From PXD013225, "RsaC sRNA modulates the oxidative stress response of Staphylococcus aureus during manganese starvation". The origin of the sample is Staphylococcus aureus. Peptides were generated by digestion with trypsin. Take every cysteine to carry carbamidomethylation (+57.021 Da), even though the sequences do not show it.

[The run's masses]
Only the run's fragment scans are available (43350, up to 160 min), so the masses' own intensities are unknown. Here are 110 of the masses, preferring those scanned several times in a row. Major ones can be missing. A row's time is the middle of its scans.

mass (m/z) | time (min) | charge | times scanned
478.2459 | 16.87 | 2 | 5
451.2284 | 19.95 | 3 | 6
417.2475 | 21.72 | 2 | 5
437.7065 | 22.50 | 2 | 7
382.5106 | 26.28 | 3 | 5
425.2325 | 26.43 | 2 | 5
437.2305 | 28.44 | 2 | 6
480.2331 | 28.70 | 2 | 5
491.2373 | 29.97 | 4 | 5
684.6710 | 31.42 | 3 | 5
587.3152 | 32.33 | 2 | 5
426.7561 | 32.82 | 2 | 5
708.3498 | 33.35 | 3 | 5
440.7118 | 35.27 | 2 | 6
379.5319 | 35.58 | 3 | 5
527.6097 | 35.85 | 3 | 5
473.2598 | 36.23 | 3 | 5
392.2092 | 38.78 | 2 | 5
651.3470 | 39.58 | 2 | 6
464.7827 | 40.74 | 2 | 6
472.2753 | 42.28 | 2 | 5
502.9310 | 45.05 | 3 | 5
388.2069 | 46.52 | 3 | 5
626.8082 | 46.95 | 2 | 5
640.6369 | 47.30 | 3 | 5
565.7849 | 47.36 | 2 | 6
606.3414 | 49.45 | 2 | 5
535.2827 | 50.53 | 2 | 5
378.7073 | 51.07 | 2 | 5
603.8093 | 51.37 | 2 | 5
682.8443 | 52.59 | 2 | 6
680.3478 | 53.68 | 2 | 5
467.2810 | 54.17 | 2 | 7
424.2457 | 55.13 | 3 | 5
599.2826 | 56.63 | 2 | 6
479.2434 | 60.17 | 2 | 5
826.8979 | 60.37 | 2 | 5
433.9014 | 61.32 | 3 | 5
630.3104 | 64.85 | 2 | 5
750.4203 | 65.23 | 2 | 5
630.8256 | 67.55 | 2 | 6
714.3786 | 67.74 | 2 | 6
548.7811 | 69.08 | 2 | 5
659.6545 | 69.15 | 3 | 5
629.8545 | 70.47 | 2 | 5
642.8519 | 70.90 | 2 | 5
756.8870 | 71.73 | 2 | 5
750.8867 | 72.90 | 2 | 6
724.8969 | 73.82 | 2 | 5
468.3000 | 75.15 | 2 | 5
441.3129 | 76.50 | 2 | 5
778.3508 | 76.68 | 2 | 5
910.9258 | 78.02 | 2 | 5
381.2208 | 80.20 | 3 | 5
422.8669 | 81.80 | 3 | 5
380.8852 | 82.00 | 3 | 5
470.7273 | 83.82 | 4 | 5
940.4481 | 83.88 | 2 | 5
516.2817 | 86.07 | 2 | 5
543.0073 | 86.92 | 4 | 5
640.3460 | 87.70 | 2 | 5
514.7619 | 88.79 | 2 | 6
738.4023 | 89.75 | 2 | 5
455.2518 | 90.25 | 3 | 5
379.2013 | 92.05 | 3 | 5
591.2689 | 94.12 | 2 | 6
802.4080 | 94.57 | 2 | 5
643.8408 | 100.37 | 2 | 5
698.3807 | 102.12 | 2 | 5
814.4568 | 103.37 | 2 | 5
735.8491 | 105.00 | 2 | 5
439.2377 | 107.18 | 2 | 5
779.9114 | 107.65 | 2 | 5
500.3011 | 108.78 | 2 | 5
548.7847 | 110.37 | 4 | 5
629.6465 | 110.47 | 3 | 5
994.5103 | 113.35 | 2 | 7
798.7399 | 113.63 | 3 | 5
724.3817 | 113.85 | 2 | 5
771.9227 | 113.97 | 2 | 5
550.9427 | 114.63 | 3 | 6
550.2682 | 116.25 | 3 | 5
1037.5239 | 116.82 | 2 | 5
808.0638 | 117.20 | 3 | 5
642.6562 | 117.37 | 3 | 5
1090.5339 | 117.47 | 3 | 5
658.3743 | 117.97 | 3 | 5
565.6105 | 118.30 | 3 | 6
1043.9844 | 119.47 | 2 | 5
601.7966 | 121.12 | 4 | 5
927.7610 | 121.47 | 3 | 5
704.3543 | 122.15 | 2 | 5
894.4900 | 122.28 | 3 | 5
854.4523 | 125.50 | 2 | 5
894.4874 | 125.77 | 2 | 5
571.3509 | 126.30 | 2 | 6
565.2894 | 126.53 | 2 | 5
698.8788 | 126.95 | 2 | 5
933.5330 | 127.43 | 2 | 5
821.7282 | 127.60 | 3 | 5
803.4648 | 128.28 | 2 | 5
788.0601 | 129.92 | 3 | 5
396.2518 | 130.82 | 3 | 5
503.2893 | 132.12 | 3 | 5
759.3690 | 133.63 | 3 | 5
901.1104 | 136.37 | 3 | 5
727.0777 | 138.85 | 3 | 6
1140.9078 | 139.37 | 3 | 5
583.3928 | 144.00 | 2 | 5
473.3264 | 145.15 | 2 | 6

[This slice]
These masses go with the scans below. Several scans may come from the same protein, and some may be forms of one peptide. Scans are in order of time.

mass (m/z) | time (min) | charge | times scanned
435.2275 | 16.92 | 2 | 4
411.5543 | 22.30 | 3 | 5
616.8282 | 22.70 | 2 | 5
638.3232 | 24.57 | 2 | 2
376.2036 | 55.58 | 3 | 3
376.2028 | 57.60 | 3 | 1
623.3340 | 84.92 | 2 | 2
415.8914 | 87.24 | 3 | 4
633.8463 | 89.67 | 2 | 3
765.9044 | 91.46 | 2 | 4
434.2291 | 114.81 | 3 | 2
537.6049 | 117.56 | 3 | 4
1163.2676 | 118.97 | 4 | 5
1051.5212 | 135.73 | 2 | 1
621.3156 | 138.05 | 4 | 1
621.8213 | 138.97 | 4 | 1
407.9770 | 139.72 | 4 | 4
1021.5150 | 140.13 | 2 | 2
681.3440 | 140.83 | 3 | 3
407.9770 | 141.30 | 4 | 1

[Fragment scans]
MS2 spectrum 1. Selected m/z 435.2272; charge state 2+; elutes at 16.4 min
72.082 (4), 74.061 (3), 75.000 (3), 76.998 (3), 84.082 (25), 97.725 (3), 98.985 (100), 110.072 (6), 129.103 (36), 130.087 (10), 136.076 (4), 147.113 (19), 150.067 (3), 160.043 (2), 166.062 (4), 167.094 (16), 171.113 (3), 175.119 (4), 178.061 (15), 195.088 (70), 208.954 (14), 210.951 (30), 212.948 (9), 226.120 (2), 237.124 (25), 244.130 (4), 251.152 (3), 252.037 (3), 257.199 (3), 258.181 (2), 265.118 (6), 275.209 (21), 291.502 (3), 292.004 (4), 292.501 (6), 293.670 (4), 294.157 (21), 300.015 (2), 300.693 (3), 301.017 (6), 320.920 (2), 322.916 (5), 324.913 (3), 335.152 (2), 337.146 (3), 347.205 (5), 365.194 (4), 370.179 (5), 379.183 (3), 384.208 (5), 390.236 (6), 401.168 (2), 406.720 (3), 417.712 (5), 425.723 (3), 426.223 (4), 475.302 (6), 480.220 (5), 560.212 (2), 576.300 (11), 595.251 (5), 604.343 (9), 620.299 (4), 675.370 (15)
Candidate peptides:
* GHVADDKK [99%]
From: Small ribosomal subunit protein uS19 (rpsS, P66493)
Assignments: 147.11 y1 | 275.21 y2 | 390.24 y3 | 576.30 y5 | 675.37 y6 | 406.72 y7++ | 195.09 b2 | 294.16 b3 | 365.19 b4 | 480.22 b5 | 595.25 b6 | 129.10 y1-H2O | 130.09 y1-NH3 | 257.20 y2-H2O | 258.18 y2-NH3 | 244.13 y4-H2O++ | 167.09 a2 | 426.22 prec-H2O++ | 401.17 int VADD | 72.08 imm(V) | 84.08 imm(K-NH3) | 110.07 imm(H)

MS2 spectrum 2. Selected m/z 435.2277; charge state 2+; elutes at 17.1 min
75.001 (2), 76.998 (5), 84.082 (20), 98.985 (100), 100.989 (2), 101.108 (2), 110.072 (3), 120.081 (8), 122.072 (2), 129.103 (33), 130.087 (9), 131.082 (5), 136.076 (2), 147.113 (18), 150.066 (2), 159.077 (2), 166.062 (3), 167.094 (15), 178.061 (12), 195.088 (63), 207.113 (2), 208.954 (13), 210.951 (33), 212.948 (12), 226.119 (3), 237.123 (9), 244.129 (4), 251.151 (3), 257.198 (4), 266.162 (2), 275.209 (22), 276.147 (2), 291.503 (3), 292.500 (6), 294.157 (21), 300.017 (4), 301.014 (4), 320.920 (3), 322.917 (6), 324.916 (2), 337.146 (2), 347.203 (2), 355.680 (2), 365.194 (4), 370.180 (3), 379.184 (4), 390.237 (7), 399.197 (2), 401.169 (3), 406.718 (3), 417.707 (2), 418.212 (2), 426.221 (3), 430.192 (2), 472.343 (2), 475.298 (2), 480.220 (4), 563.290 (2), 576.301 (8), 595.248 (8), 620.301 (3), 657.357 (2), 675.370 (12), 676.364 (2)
Same precursor as scan 1. The peaks in common include that scan's b5, b6, y1, y2, y3, y5, y6 and y7++.
Candidate peptides:
* GHVADDKK [99%]
From: Small ribosomal subunit protein uS19 (rpsS, P66493)
Assignments: 147.11 y1 | 275.21 y2 | 390.24 y3 | 576.30 y5 | 675.37 y6 | 406.72 y7++ | 195.09 b2 | 294.16 b3 | 365.19 b4 | 480.22 b5 | 595.25 b6 | 129.10 y1-H2O | 130.09 y1-NH3 | 257.20 y2-H2O | 244.13 y4-H2O++ | 657.36 y6-H2O | 276.15 b3-H2O | 167.09 a2 | 266.16 a3 | 426.22 prec-H2O++ | 401.17 int VADD | 430.19 int ADDK | 84.08 imm(K-NH3) | 101.11 imm(K) | 110.07 imm(H)

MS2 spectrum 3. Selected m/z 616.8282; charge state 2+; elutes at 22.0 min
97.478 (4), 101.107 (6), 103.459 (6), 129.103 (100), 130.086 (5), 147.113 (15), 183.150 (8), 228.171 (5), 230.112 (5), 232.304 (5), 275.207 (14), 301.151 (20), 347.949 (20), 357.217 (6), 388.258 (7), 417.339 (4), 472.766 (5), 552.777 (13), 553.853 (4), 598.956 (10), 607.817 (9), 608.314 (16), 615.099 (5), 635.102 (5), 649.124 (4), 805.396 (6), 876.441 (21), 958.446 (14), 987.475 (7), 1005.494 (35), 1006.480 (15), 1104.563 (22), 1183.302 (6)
Candidate peptides:
* KVEAQEGSEKK [99%]
From: Small ribosomal subunit protein uS19 (rpsS, P66493)
Assignments: 147.11 y1 | 275.21 y2 | 805.40 y7 | 876.44 y8 | 1005.49 y9 | 1104.56 y10 | 552.78 y10++ | 228.17 b2 | 357.22 b3 | 958.45 b9 | 129.10 y1-H2O | 130.09 y1-NH3 | 987.48 y9-H2O | 101.11 a1 | 607.82 prec-H2O++ | 608.31 prec-NH3++

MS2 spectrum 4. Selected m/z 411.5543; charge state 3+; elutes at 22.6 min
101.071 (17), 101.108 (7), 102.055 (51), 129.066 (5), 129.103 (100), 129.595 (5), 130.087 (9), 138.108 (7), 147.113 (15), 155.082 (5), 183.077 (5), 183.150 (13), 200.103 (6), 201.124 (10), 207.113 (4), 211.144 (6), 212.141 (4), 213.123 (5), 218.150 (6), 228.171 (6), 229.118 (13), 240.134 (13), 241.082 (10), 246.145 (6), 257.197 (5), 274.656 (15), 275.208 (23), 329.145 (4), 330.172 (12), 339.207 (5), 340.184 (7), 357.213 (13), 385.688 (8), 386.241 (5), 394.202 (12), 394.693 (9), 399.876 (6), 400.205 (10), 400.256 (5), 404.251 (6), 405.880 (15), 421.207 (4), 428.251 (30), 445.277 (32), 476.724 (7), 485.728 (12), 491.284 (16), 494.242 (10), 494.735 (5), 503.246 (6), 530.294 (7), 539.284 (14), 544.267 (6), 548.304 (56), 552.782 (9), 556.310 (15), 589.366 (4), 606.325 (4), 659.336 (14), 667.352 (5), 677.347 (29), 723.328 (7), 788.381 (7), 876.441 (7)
The same neutral mass as scan 3, at another charge. Recurring here: scan 3's b2, b3, y1, y2, y8 and y10++.
Candidate peptides:
* KVEAQEGSEKK [99%]
From: Small ribosomal subunit protein uS19 (rpsS, P66493)
Assignments: 147.11 y1 | 275.21 y2 | 138.11 y2++ | 404.25 y3 | 491.28 y4 | 246.15 y4++ | 548.30 y5 | 274.66 y5++ | 677.35 y6 | 876.44 y8 | 503.25 y9++ | 552.78 y10++ | 228.17 b2 | 357.21 b3 | 428.25 b4 | 556.31 b5 | 129.10 y1-H2O | 130.09 y1-NH3 | 257.20 y2-H2O | 129.60 y2-NH3++ | 386.24 y3-H2O | 530.29 y5-H2O | 659.34 y6-H2O | 330.17 y6-H2O++ | 788.38 y7-NH3 | 394.20 y7-H2O++ | 394.69 y7-NH3++ | 494.24 y9-H2O++ | 494.74 y9-NH3++ | 544.27 y10-NH3++ | 211.14 b2-NH3 | 339.21 b3-H2O | 340.18 b3-NH3 | 539.28 b5-NH3 | 101.11 a1 | 400.26 a4 | 405.88 prec-NH3+++ | 200.10 int AQ | 201.12 int VE-CO | 229.12 int VE | 329.15 int EAQ | 101.07 imm(Q) | 102.06 imm(E)

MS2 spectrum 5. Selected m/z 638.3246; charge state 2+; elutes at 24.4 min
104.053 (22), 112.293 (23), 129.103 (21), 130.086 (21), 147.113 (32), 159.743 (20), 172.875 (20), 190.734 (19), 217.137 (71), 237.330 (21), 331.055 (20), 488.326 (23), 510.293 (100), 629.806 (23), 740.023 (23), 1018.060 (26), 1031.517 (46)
Candidate peptides: unknown

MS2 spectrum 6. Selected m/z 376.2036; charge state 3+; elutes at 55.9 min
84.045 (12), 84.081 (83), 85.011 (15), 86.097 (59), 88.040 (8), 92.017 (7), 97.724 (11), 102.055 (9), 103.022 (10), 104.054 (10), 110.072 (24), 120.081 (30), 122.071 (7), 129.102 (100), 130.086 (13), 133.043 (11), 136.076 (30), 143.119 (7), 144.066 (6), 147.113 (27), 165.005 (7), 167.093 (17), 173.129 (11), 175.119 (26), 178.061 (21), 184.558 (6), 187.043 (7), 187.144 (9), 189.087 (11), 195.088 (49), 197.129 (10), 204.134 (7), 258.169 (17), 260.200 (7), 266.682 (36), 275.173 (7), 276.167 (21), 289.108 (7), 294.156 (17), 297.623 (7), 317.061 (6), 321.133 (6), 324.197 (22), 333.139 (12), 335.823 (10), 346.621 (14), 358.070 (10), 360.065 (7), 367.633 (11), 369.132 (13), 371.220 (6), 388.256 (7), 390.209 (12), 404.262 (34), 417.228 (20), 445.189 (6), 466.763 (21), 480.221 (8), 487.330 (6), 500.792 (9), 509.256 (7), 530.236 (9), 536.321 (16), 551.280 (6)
Compared with scan 2, this peptide measures about 257.15 Da heavier. Shared peaks include scan 2's b2, b3 and b5. Moved by the same mass: that scan's y1 to 404.26 (y3 here).
Candidate peptides:
* GHVADDKKTR [99%]
From: Small ribosomal subunit protein uS19 (rpsS, P66493)
Assignments: 175.12 y1 | 276.17 y2 | 404.26 y3 | 266.68 y4++ | 324.20 y5++ | 417.23 y7++ | 466.76 y8++ | 195.09 b2 | 294.16 b3 | 480.22 b5 | 258.17 y4-NH3++ | 167.09 a2 | 84.08 imm(K-NH3) | 88.04 imm(D) | 110.07 imm(H)

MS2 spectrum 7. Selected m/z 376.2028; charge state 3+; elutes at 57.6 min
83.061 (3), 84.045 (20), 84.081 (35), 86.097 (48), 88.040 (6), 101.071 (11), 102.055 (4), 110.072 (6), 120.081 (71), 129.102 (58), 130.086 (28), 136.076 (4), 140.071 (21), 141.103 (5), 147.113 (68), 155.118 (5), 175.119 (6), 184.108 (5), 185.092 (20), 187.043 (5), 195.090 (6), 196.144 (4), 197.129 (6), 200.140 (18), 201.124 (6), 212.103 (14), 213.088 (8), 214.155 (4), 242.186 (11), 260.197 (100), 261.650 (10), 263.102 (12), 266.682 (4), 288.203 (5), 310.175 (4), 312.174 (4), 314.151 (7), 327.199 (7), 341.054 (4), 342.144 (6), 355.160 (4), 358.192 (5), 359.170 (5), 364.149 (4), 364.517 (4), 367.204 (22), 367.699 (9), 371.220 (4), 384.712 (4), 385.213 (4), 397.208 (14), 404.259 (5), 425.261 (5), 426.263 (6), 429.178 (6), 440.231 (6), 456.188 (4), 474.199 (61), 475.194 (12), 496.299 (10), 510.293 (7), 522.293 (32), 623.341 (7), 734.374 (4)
Same precursor as scan 6, but 2 min later. Recurring here: that scan's b2, y1, y3 and y4++.
Candidate peptides:
* GHVADDKKTR [50%]
* anything else [50%]
From: Small ribosomal subunit protein uS19 (rpsS, P66493), if the peptide is right
Assignments: 175.12 y1 | 404.26 y3 | 266.68 y4++ | 195.09 b2 | 84.08 imm(K-NH3) | 88.04 imm(D) | 110.07 imm(H)

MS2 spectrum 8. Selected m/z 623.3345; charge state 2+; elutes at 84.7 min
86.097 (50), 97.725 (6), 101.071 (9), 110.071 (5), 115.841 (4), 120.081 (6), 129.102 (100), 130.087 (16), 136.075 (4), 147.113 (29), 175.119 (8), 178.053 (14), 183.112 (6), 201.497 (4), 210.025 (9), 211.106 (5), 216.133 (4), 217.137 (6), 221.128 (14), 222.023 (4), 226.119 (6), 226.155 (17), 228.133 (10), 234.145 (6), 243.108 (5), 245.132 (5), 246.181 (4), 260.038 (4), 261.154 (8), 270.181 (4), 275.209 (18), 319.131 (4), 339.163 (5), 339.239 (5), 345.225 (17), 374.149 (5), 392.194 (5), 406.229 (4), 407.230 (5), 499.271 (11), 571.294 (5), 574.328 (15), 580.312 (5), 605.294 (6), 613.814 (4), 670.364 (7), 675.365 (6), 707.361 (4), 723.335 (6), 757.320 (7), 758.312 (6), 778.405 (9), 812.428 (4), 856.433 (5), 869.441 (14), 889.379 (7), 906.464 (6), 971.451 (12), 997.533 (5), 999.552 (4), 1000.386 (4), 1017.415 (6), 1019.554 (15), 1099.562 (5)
Compared with scan 2, the neutral mass is about 376.21 Da heavier. Recurring here: scan 2's y1, y2 and y6. Shifted by that mass: that scan's b2 to 571.29 (b5 here), b3 to 670.36 (b6 here), b5 to 856.43 (b8 here), b6 to 971.45 (b9 here).
Candidate peptides:
* TFKGHVADDKK [99%]
From: Small ribosomal subunit protein uS19 (rpsS, P66493)
Assignments: 147.11 y1 | 275.21 y2 | 675.37 y6 | 812.43 y7 | 869.44 y8 | 997.53 y9 | 499.27 y9++ | 571.29 b5 | 670.36 b6 | 856.43 b8 | 971.45 b9 | 1099.56 b10 | 129.10 y1-H2O | 130.09 y1-NH3 | 221.13 a2 | 110.07 imm(H) | 120.08 imm(F)

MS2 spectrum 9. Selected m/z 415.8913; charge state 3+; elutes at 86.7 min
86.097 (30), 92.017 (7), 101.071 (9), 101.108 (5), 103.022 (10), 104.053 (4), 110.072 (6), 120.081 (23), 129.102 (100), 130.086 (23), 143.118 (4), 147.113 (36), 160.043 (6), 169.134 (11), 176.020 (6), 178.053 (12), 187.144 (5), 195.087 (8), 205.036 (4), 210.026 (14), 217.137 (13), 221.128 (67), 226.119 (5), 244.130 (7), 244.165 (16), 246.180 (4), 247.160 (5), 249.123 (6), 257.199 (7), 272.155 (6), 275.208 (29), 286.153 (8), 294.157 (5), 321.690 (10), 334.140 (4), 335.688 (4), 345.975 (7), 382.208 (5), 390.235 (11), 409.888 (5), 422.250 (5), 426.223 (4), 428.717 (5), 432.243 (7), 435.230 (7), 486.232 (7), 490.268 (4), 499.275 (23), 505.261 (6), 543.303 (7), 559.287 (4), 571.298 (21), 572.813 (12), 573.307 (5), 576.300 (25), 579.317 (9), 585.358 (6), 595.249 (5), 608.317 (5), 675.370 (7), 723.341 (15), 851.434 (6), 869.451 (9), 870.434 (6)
The same neutral mass as scan 8, at another charge, but 2 min later. Shared peaks include that scan's b5, y1, y2, y6, y8 and y9++.
Candidate peptides:
* TFKGHVADDKK [99%]
From: Small ribosomal subunit protein uS19 (rpsS, P66493)
Assignments: 147.11 y1 | 275.21 y2 | 390.24 y3 | 505.26 y4 | 576.30 y5 | 675.37 y6 | 869.45 y8 | 435.23 y8++ | 499.28 y9++ | 572.81 y10++ | 382.21 y10+++ | 249.12 b2 | 571.30 b5 | 286.15 b5++ | 335.69 b6++ | 428.72 b8++ | 486.23 b9++ | 129.10 y1-H2O | 130.09 y1-NH3 | 257.20 y2-H2O | 244.13 y4-H2O++ | 851.43 y8-H2O | 426.22 y8-H2O++ | 490.27 y9-H2O++ | 221.13 a2 | 543.30 a5 | 409.89 prec-H2O+++ | 195.09 int GH | 294.16 int GHV | 422.25 int KGHV | 101.11 imm(K) | 110.07 imm(H) | 120.08 imm(F)

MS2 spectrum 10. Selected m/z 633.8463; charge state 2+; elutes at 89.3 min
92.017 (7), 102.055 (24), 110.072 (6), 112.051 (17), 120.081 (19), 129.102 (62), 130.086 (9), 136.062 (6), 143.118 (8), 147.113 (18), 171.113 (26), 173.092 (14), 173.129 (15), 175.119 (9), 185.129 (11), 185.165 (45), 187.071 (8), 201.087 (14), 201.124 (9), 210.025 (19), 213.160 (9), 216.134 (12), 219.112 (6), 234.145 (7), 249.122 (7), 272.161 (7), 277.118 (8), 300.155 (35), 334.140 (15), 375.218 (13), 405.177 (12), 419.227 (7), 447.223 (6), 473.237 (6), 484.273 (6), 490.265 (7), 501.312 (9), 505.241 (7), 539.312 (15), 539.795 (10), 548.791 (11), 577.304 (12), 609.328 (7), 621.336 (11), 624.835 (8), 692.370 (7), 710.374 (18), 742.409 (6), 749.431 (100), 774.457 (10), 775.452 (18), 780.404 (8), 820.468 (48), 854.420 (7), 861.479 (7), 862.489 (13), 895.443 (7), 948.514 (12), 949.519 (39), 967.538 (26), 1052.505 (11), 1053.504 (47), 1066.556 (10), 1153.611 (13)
Candidate peptides:
* LGEFAPTRTFK [99%]
From: Small ribosomal subunit protein uS19 (rpsS, P66493)
Assignments: 147.11 y1 | 749.43 y6 | 375.22 y6++ | 820.47 y7 | 967.54 y8 | 484.27 y8++ | 548.79 y9++ | 1153.61 y10 | 577.30 y10++ | 171.11 b2 | 300.16 b3 | 447.22 b4 | 129.10 y1-H2O | 130.09 y1-NH3 | 949.52 y8-H2O | 143.12 a2 | 272.16 a3 | 419.23 a4 | 624.84 prec-H2O++ | 187.07 int GE | 219.11 int FA | 249.12 int TF | 277.12 int EF | 334.14 int GEF | 405.18 int GEFA | 102.06 imm(E) | 120.08 imm(F)

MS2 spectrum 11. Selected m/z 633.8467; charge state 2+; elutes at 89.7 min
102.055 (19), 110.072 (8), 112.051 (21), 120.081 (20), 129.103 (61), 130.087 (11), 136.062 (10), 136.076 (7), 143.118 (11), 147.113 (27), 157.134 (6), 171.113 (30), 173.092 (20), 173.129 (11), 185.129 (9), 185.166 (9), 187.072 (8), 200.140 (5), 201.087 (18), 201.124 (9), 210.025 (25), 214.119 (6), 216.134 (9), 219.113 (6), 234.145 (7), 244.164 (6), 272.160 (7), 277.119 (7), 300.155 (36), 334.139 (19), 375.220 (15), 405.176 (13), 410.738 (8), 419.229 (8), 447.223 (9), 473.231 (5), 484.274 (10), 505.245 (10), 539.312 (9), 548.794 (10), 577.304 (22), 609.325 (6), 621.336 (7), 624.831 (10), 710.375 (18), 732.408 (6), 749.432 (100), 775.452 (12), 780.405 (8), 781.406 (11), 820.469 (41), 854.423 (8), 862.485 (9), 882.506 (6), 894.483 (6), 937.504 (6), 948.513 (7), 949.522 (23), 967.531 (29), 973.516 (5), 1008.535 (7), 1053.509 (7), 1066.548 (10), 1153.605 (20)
The same precursor as scan 10 and at about the same time. Shared peaks include that scan's y6, y6++, y7, y8, y8++, y9++, y10 and y10++.
Candidate peptides:
* LGEFAPTRTFK [99%]
From: Small ribosomal subunit protein uS19 (rpsS, P66493)
Assignments: 147.11 y1 | 749.43 y6 | 375.22 y6++ | 820.47 y7 | 410.74 y7++ | 967.53 y8 | 484.27 y8++ | 548.79 y9++ | 1153.61 y10 | 577.30 y10++ | 171.11 b2 | 300.16 b3 | 447.22 b4 | 973.52 b9 | 129.10 y1-H2O | 130.09 y1-NH3 | 732.41 y6-NH3 | 949.52 y8-H2O | 143.12 a2 | 272.16 a3 | 419.23 a4 | 187.07 int GE | 219.11 int FA | 277.12 int EF | 334.14 int GEF | 405.18 int GEFA | 102.06 imm(E) | 120.08 imm(F)

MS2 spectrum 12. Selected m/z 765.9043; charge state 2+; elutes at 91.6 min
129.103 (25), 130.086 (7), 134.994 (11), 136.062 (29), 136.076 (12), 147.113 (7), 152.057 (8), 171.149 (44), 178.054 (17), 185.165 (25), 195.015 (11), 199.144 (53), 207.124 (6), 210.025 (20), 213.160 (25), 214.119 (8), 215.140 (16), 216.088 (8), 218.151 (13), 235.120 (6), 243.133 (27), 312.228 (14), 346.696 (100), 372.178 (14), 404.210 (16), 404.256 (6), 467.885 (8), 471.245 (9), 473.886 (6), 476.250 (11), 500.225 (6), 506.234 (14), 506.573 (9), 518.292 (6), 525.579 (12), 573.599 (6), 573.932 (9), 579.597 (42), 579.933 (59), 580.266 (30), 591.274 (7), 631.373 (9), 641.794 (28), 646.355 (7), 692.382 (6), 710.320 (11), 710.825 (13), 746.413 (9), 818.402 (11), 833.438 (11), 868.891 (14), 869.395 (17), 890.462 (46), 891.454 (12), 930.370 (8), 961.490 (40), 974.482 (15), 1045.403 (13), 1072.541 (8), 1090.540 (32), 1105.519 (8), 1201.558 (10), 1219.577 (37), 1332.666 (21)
Candidate peptides:
* VVLEEAGSDLNSVAK [99%]
From: Aminoacrylate/iminopropionate hydrolase/deaminase (ridA, A0A0U1MEJ5)
Assignments: 147.11 y1 | 218.15 y2 | 404.26 y4 | 518.29 y5 | 631.37 y6 | 746.41 y7 | 833.44 y8 | 890.46 y9 | 961.49 y10 | 1090.54 y11 | 1219.58 y12 | 1332.67 y13 | 199.14 b2 | 312.23 b3 | 129.10 y1-H2O | 130.09 y1-NH3 | 1072.54 y11-H2O | 1201.56 y12-H2O | 171.15 a2 | 372.18 int LEE | 471.25 int VLEE

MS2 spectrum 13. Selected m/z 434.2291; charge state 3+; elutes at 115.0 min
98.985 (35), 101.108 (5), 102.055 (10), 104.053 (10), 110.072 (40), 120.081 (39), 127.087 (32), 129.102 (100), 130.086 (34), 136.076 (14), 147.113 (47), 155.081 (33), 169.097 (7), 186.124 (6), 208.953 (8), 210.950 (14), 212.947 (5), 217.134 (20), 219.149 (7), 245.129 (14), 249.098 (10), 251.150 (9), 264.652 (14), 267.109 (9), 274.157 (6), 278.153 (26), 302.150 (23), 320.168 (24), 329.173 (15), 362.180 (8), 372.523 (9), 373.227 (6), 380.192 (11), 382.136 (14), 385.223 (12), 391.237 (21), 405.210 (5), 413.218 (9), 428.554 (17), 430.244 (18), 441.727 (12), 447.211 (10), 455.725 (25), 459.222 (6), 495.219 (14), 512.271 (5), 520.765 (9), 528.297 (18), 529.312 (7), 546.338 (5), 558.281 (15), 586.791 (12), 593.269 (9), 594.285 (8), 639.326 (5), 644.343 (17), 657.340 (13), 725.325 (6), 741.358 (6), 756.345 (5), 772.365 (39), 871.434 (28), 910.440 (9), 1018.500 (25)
Candidate peptides:
* KGPFVDEHLMK [99%]
From: Small ribosomal subunit protein uS19 (rpsS, P66493)
Assignments: 147.11 y1 | 278.15 y2 | 391.24 y3 | 528.30 y4 | 264.65 y4++ | 657.34 y5 | 329.17 y5++ | 772.37 y6 | 871.43 y7 | 1018.50 y8 | 558.28 y9++ | 372.52 y9+++ | 586.79 y10++ | 186.12 b2 | 430.24 b4 | 529.31 b5 | 644.34 b6 | 910.44 b8 | 455.73 b8++ | 512.27 b9++ | 129.10 y1-H2O | 130.09 y1-NH3 | 373.23 y3-H2O | 639.33 y5-H2O | 320.17 y5-H2O++ | 169.10 b2-NH3 | 413.22 b4-NH3 | 447.21 b8-NH3++ | 101.11 a1 | 428.55 prec-NH3+++ | 127.09 int GP-CO | 155.08 int GP | 217.13 int PF-CO | 245.13 int PF | 249.10 int EH-H2O | 251.15 int HL | 267.11 int EH | 302.15 int GPF | 362.18 int EHL-H2O | 380.19 int EHL | 382.14 int DEH | 459.22 int PFVD | 495.22 int DEHL | 725.33 int PFVDEH | 102.06 imm(E) | 104.05 imm(M) | 110.07 imm(H) | 120.08 imm(F)

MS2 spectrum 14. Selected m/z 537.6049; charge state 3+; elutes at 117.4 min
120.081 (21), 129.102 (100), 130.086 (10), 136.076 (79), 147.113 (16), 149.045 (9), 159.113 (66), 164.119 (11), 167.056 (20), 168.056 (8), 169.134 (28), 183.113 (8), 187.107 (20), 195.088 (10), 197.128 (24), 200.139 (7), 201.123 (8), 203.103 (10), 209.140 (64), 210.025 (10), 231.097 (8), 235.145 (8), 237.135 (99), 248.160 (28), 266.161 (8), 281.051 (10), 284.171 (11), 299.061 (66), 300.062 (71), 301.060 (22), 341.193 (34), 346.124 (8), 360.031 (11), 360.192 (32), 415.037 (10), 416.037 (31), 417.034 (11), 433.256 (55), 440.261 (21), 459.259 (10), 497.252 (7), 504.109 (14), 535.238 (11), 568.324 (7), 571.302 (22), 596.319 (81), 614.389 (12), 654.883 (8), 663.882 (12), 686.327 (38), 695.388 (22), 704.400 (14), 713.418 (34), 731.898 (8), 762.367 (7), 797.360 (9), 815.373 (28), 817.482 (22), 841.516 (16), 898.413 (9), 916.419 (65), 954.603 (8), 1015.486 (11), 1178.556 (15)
Candidate peptides:
* HVPVYVTEDMVGHK [99%]
From: Small ribosomal subunit protein uS19 (rpsS, P66493)
Assignments: 147.11 y1 | 284.17 y2 | 341.19 y3 | 440.26 y4 | 571.30 y5 | 686.33 y6 | 815.37 y7 | 916.42 y8 | 1015.49 y9 | 1178.56 y10 | 237.14 b2 | 433.26 b4 | 596.32 b5 | 695.39 b6 | 129.10 y1-H2O | 130.09 y1-NH3 | 266.16 y2-H2O | 797.36 y7-H2O | 898.41 y8-H2O | 209.14 a2 | 568.32 a5 | 169.13 int VP-CO | 183.11 int VT-H2O | 195.09 int GH | 197.13 int VP | 201.12 int VT | 203.10 int TE-CO | 231.10 int TE | 346.12 int TED | 360.19 int PVY | 459.26 int VPVY | 136.08 imm(Y)

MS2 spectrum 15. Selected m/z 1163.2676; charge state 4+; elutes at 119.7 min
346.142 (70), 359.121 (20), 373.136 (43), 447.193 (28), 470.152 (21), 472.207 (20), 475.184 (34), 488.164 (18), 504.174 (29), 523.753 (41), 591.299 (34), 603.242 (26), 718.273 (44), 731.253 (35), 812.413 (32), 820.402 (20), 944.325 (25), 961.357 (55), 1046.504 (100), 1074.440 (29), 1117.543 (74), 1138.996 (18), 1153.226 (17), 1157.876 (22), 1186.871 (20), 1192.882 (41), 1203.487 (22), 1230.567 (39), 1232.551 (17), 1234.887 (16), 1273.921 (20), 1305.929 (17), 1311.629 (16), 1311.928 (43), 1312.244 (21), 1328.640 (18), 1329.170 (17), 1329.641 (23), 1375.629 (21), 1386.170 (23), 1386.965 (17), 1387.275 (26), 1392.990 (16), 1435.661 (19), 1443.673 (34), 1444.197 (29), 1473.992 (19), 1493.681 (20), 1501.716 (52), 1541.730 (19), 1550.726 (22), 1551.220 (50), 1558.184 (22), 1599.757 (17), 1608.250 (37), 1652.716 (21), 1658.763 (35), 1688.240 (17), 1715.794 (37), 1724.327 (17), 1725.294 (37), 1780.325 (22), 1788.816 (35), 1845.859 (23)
Candidate peptides: no peptide assigned

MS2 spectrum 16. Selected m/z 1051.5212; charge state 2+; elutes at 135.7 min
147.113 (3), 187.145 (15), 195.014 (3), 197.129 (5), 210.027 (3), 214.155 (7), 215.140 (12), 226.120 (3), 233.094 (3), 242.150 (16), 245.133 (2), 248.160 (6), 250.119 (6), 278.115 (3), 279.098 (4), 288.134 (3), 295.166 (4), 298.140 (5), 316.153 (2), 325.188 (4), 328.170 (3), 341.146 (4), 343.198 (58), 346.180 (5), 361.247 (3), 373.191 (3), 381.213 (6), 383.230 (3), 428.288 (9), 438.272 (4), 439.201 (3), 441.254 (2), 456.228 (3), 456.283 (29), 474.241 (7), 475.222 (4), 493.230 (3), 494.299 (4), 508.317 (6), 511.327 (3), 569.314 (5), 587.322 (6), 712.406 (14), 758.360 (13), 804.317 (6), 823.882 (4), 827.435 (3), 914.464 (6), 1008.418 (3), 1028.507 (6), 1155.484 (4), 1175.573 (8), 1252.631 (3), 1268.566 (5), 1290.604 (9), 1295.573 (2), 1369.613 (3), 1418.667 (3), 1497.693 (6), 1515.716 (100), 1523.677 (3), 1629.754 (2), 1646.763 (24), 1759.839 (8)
Candidate peptides:
* TLQIMPQDFNSDGFFITK [99%]
From: 16S rRNA (cytosine(967)-C(5))-methyltransferase (rsmB, A0AAJ4YXH3)
Assignments: 147.11 y1 | 248.16 y2 | 361.25 y3 | 508.32 y4 | 712.41 y6 | 827.44 y7 | 914.46 y8 | 1028.51 y9 | 1175.57 y10 | 1290.60 y11 | 1418.67 y12 | 1515.72 y13 | 758.36 y13++ | 1646.76 y14 | 823.88 y14++ | 1759.84 y15 | 215.14 b2 | 343.20 b3 | 456.28 b4 | 587.32 b5 | 1497.69 y13-H2O | 197.13 b2-H2O | 325.19 b3-H2O | 438.27 b4-H2O | 569.31 b5-H2O | 187.15 a2 | 428.29 a4 | 214.16 int LQ-CO | 226.12 int PQ | 242.15 int LQ | 245.13 int IM | 341.15 int PQD | 373.19 int QIM

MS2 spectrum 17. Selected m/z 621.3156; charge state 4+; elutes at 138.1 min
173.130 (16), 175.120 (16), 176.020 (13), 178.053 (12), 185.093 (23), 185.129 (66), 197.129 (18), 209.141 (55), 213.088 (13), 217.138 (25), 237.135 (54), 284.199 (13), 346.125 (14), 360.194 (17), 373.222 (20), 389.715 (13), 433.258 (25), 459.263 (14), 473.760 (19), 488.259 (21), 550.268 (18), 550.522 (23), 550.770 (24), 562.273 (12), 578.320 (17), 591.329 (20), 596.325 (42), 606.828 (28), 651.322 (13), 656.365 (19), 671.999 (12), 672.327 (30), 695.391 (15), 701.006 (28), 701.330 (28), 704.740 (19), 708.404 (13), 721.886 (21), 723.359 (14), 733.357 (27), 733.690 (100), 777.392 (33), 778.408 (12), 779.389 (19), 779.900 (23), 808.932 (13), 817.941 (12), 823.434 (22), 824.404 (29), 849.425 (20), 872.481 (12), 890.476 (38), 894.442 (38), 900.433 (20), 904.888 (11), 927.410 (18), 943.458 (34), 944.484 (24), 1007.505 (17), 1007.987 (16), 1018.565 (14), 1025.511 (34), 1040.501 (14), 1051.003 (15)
Relative to scan 14, the neutral mass is about 871.44 Da heavier. The peaks in common include scan 14's b2, b4, b5 and b6. Shifted by that mass: that scan's y1 to 1018.57 (y9 here).
Candidate peptides:
* HVPVYVTEDMVGHKLGEFAPTR [90%]
From: Small ribosomal subunit protein uS19 (rpsS, P66493)
Assignments: 175.12 y1 | 373.22 y3 | 591.33 y5 | 777.39 y7 | 890.48 y8 | 1018.57 y9 | 578.32 y10++ | 606.83 y11++ | 656.37 y12++ | 721.89 y13++ | 779.39 y14++ | 894.44 y16++ | 1025.51 y18++ | 237.14 b2 | 433.26 b4 | 596.33 b5 | 695.39 b6 | 1040.50 b9 | 389.72 b7-H2O++ | 209.14 a2 | 346.13 int TED | 360.19 int PVY | 459.26 int VPVY

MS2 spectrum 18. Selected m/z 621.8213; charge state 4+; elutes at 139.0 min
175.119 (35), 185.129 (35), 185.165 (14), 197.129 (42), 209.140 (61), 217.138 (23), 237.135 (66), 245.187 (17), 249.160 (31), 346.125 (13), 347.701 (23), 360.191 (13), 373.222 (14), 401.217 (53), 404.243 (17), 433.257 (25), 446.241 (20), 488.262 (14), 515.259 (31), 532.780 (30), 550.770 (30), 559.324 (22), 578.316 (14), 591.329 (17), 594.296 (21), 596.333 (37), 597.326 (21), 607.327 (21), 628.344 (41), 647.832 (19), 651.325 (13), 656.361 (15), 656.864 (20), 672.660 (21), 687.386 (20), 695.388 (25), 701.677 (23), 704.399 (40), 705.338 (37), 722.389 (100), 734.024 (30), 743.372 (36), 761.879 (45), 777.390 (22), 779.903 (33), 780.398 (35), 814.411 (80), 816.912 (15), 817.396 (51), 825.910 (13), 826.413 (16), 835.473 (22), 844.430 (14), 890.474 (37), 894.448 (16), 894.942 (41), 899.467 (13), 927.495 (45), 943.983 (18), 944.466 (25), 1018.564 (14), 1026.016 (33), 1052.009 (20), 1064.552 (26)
Candidate peptides:
* HVPVYVTEDMVGHKLGEFAPTR at M+2 [99%]
From: Small ribosomal subunit protein uS19 (rpsS, P66493)
Assignments: 175.12 y1 | 373.22 y3 | 591.33 y5 | 777.39 y7 | 890.47 y8 | 1018.56 y9 | 578.32 y10++ | 656.36 y12++ | 894.45 y16++ | 943.98 y17++ | 237.14 b2 | 433.26 b4 | 695.39 b6 | 844.43 b15-H2O++ | 209.14 a2 | 346.13 int TED | 360.19 int PVY | 656.86 y12++ isotope | 894.94 y16++ isotope

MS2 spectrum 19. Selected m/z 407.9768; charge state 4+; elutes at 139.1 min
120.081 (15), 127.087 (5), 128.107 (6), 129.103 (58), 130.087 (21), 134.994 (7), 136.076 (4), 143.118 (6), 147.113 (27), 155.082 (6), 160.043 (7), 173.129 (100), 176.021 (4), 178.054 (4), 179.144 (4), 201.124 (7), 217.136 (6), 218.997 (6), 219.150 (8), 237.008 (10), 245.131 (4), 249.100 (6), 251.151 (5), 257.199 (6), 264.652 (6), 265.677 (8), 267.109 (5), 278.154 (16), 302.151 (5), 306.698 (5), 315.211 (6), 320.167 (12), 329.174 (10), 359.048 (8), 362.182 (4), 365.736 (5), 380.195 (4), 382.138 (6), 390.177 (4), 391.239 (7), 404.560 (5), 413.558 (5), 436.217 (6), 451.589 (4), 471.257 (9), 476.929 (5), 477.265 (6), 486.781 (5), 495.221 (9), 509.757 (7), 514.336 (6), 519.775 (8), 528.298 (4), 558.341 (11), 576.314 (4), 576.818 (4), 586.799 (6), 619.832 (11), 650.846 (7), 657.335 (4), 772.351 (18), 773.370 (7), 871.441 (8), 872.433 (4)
Relative to scan 13, the neutral mass is about 328.21 Da heavier. Recurring here: that scan's y2, y3, y4, y4++, y5, y5++, y7 and y10++. Shifted by that mass, divided by the ion's charge: scan 13's b2 to 514.34 (b5 here), b8++ to 619.83 (b11++ here).
Candidate peptides:
* SIKKGPFVDEHLMK [99%]
From: Small ribosomal subunit protein uS19 (rpsS, P66493)
Assignments: 147.11 y1 | 278.15 y2 | 391.24 y3 | 528.30 y4 | 264.65 y4++ | 657.34 y5 | 329.17 y5++ | 871.44 y7 | 509.76 y8++ | 586.80 y10++ | 650.85 y11++ | 476.93 y12+++ | 201.12 b2 | 514.34 b5 | 486.78 b9++ | 619.83 b11++ | 413.56 b11+++ | 129.10 y1-H2O | 130.09 y1-NH3 | 320.17 y5-H2O++ | 173.13 a2 | 127.09 int GP-CO | 155.08 int GP | 217.14 int PF-CO | 245.13 int PF | 249.10 int EH-H2O | 251.15 int HL | 257.20 int KK | 267.11 int EH | 302.15 int GPF | 362.18 int EHL-H2O | 380.20 int EHL | 382.14 int DEH | 495.22 int DEHL | 120.08 imm(F) | 477.27 y12+++ isotope

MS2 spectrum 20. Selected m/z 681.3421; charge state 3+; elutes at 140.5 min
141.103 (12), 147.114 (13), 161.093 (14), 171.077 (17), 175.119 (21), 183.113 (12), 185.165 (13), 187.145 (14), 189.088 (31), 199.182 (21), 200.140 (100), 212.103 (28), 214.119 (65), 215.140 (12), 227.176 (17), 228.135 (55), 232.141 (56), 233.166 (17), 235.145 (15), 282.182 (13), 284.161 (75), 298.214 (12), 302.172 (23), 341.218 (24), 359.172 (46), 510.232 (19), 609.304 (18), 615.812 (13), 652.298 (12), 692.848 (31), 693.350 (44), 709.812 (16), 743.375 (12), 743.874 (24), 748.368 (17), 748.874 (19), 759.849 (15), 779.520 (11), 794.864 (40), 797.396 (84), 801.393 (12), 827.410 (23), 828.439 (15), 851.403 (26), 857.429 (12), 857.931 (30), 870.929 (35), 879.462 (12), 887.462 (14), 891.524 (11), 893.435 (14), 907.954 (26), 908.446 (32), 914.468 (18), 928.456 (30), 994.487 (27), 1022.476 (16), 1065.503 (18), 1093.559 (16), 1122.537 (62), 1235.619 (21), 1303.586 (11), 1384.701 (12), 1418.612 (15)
Candidate peptides:
* STIFPNFIGHTFAVYDGR [99%]
From: Small ribosomal subunit protein uS19 (rpsS, P66493)
Assignments: 175.12 y1 | 232.14 y2 | 510.23 y4 | 609.30 y5 | 827.41 y7 | 928.46 y8 | 1122.54 y10 | 1235.62 y11 | 748.87 y13++ | 797.40 y14++ | 870.93 y15++ | 189.09 b2 | 302.17 b3 | 171.08 b2-H2O | 284.16 b3-H2O | 161.09 a2 | 359.17 int FPN

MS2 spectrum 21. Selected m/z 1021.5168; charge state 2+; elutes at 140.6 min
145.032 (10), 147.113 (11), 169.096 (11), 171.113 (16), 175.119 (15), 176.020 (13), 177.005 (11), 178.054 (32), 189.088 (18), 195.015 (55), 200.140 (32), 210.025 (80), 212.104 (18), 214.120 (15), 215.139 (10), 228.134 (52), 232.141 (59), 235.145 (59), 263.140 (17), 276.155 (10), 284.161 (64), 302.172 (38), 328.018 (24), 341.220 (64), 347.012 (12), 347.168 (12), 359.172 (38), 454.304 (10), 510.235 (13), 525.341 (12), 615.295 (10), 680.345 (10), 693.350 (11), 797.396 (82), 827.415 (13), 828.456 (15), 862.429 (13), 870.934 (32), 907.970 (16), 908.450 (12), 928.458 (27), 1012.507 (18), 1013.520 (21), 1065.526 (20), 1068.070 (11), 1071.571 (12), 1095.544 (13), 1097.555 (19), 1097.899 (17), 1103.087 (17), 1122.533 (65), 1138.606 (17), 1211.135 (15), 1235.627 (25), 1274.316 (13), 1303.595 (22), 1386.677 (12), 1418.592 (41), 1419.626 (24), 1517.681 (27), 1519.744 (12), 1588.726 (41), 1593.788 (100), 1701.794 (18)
Same neutral mass as scan 20, in a different charge state and at about the same time. The peaks in common include that scan's y2, y4, y7, y8, y10, y11, y14++ and y15++.
Candidate peptides:
* STIFPNFIGHTFAVYDGR [90%]
From: Small ribosomal subunit protein uS19 (rpsS, P66493)
Assignments: 175.12 y1 | 232.14 y2 | 347.17 y3 | 510.24 y4 | 680.35 y6 | 827.42 y7 | 928.46 y8 | 1065.53 y9 | 1122.53 y10 | 1235.63 y11 | 1593.79 y14 | 797.40 y14++ | 870.93 y15++ | 189.09 b2 | 302.17 b3 | 862.43 y15-NH3++ | 284.16 b3-H2O | 1097.56 b10-NH3 | 1012.51 prec-H2O++ | 359.17 int FPN

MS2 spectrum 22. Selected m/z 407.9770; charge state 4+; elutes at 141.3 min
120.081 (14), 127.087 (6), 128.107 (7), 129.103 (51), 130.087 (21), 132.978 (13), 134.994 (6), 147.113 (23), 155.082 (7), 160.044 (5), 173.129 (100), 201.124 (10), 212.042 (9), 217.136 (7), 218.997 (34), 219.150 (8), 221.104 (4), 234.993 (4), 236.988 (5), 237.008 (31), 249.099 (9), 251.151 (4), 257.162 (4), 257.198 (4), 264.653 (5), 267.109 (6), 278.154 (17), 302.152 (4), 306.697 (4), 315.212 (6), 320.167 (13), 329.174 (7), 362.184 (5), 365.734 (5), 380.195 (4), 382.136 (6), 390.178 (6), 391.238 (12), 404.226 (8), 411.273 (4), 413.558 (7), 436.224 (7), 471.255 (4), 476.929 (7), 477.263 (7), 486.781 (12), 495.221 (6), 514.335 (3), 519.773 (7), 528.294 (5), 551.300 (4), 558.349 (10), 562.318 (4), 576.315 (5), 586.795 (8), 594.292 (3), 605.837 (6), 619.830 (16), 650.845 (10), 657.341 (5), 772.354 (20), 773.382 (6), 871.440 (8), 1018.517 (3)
The same precursor as scan 19, but 2 min later. Shared peaks include that scan's y4, y4++, y5, y5++, y7, y10++, y11++ and y12+++.
Candidate peptides:
* SIKKGPFVDEHLMK [99%]
From: Small ribosomal subunit protein uS19 (rpsS, P66493)
Assignments: 147.11 y1 | 278.15 y2 | 391.24 y3 | 528.29 y4 | 264.65 y4++ | 657.34 y5 | 329.17 y5++ | 871.44 y7 | 436.22 y7++ | 1018.52 y8 | 586.80 y10++ | 650.85 y11++ | 476.93 y12+++ | 201.12 b2 | 514.34 b5 | 486.78 b9++ | 551.30 b10++ | 619.83 b11++ | 413.56 b11+++ | 129.10 y1-H2O | 130.09 y1-NH3 | 320.17 y5-H2O++ | 173.13 a2 | 127.09 int GP-CO | 155.08 int GP | 249.10 int EH-H2O | 251.15 int HL | 257.20 int KK | 267.11 int EH | 302.15 int GPF | 362.18 int EHL-H2O | 380.20 int EHL | 382.14 int DEH | 411.27 int KKGP | 495.22 int DEHL | 120.08 imm(F) | 477.26 y12+++ isotope

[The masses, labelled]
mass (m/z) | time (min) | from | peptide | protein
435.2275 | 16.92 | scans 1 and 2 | GHVADDKK | rpsS
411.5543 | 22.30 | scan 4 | KVEAQEGSEKK | rpsS
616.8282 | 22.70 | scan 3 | KVEAQEGSEKK | rpsS
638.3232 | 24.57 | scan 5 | unknown | -
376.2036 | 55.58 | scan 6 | GHVADDKKTR | rpsS
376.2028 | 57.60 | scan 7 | GHVADDKKTR (uncertain) | rpsS, if the peptide is right
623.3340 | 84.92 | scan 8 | TFKGHVADDKK | rpsS
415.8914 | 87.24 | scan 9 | TFKGHVADDKK | rpsS
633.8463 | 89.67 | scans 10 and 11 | LGEFAPTRTFK | rpsS
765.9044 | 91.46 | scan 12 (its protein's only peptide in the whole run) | VVLEEAGSDLNSVAK | ridA (rests on one peptide)
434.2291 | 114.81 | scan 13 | KGPFVDEHLMK | rpsS
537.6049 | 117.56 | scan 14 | HVPVYVTEDMVGHK | rpsS
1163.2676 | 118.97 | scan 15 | unknown | -
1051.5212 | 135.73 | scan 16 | TLQIMPQDFNSDGFFITK | rsmB
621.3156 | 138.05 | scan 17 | HVPVYVTEDMVGHKLGEFAPTR | rpsS
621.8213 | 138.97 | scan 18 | HVPVYVTEDMVGHKLGEFAPTR at M+2 | rpsS
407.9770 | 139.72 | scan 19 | SIKKGPFVDEHLMK | rpsS
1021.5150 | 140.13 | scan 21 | STIFPNFIGHTFAVYDGR | rpsS
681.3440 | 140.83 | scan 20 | STIFPNFIGHTFAVYDGR | rpsS
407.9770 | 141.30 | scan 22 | SIKKGPFVDEHLMK | rpsS

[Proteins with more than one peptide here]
- Scans 1, 2, 3, 4, 6, 8, 9, 10, 11, 13, 14, 17, 18, 19, 20, 21 and 22: 10 peptides of Small ribosomal subunit protein uS19 (rpsS, P66493). These scans cover residues 4-28, 38-55 and 57-91 of its 92 residues. Scan 7 may belong here too.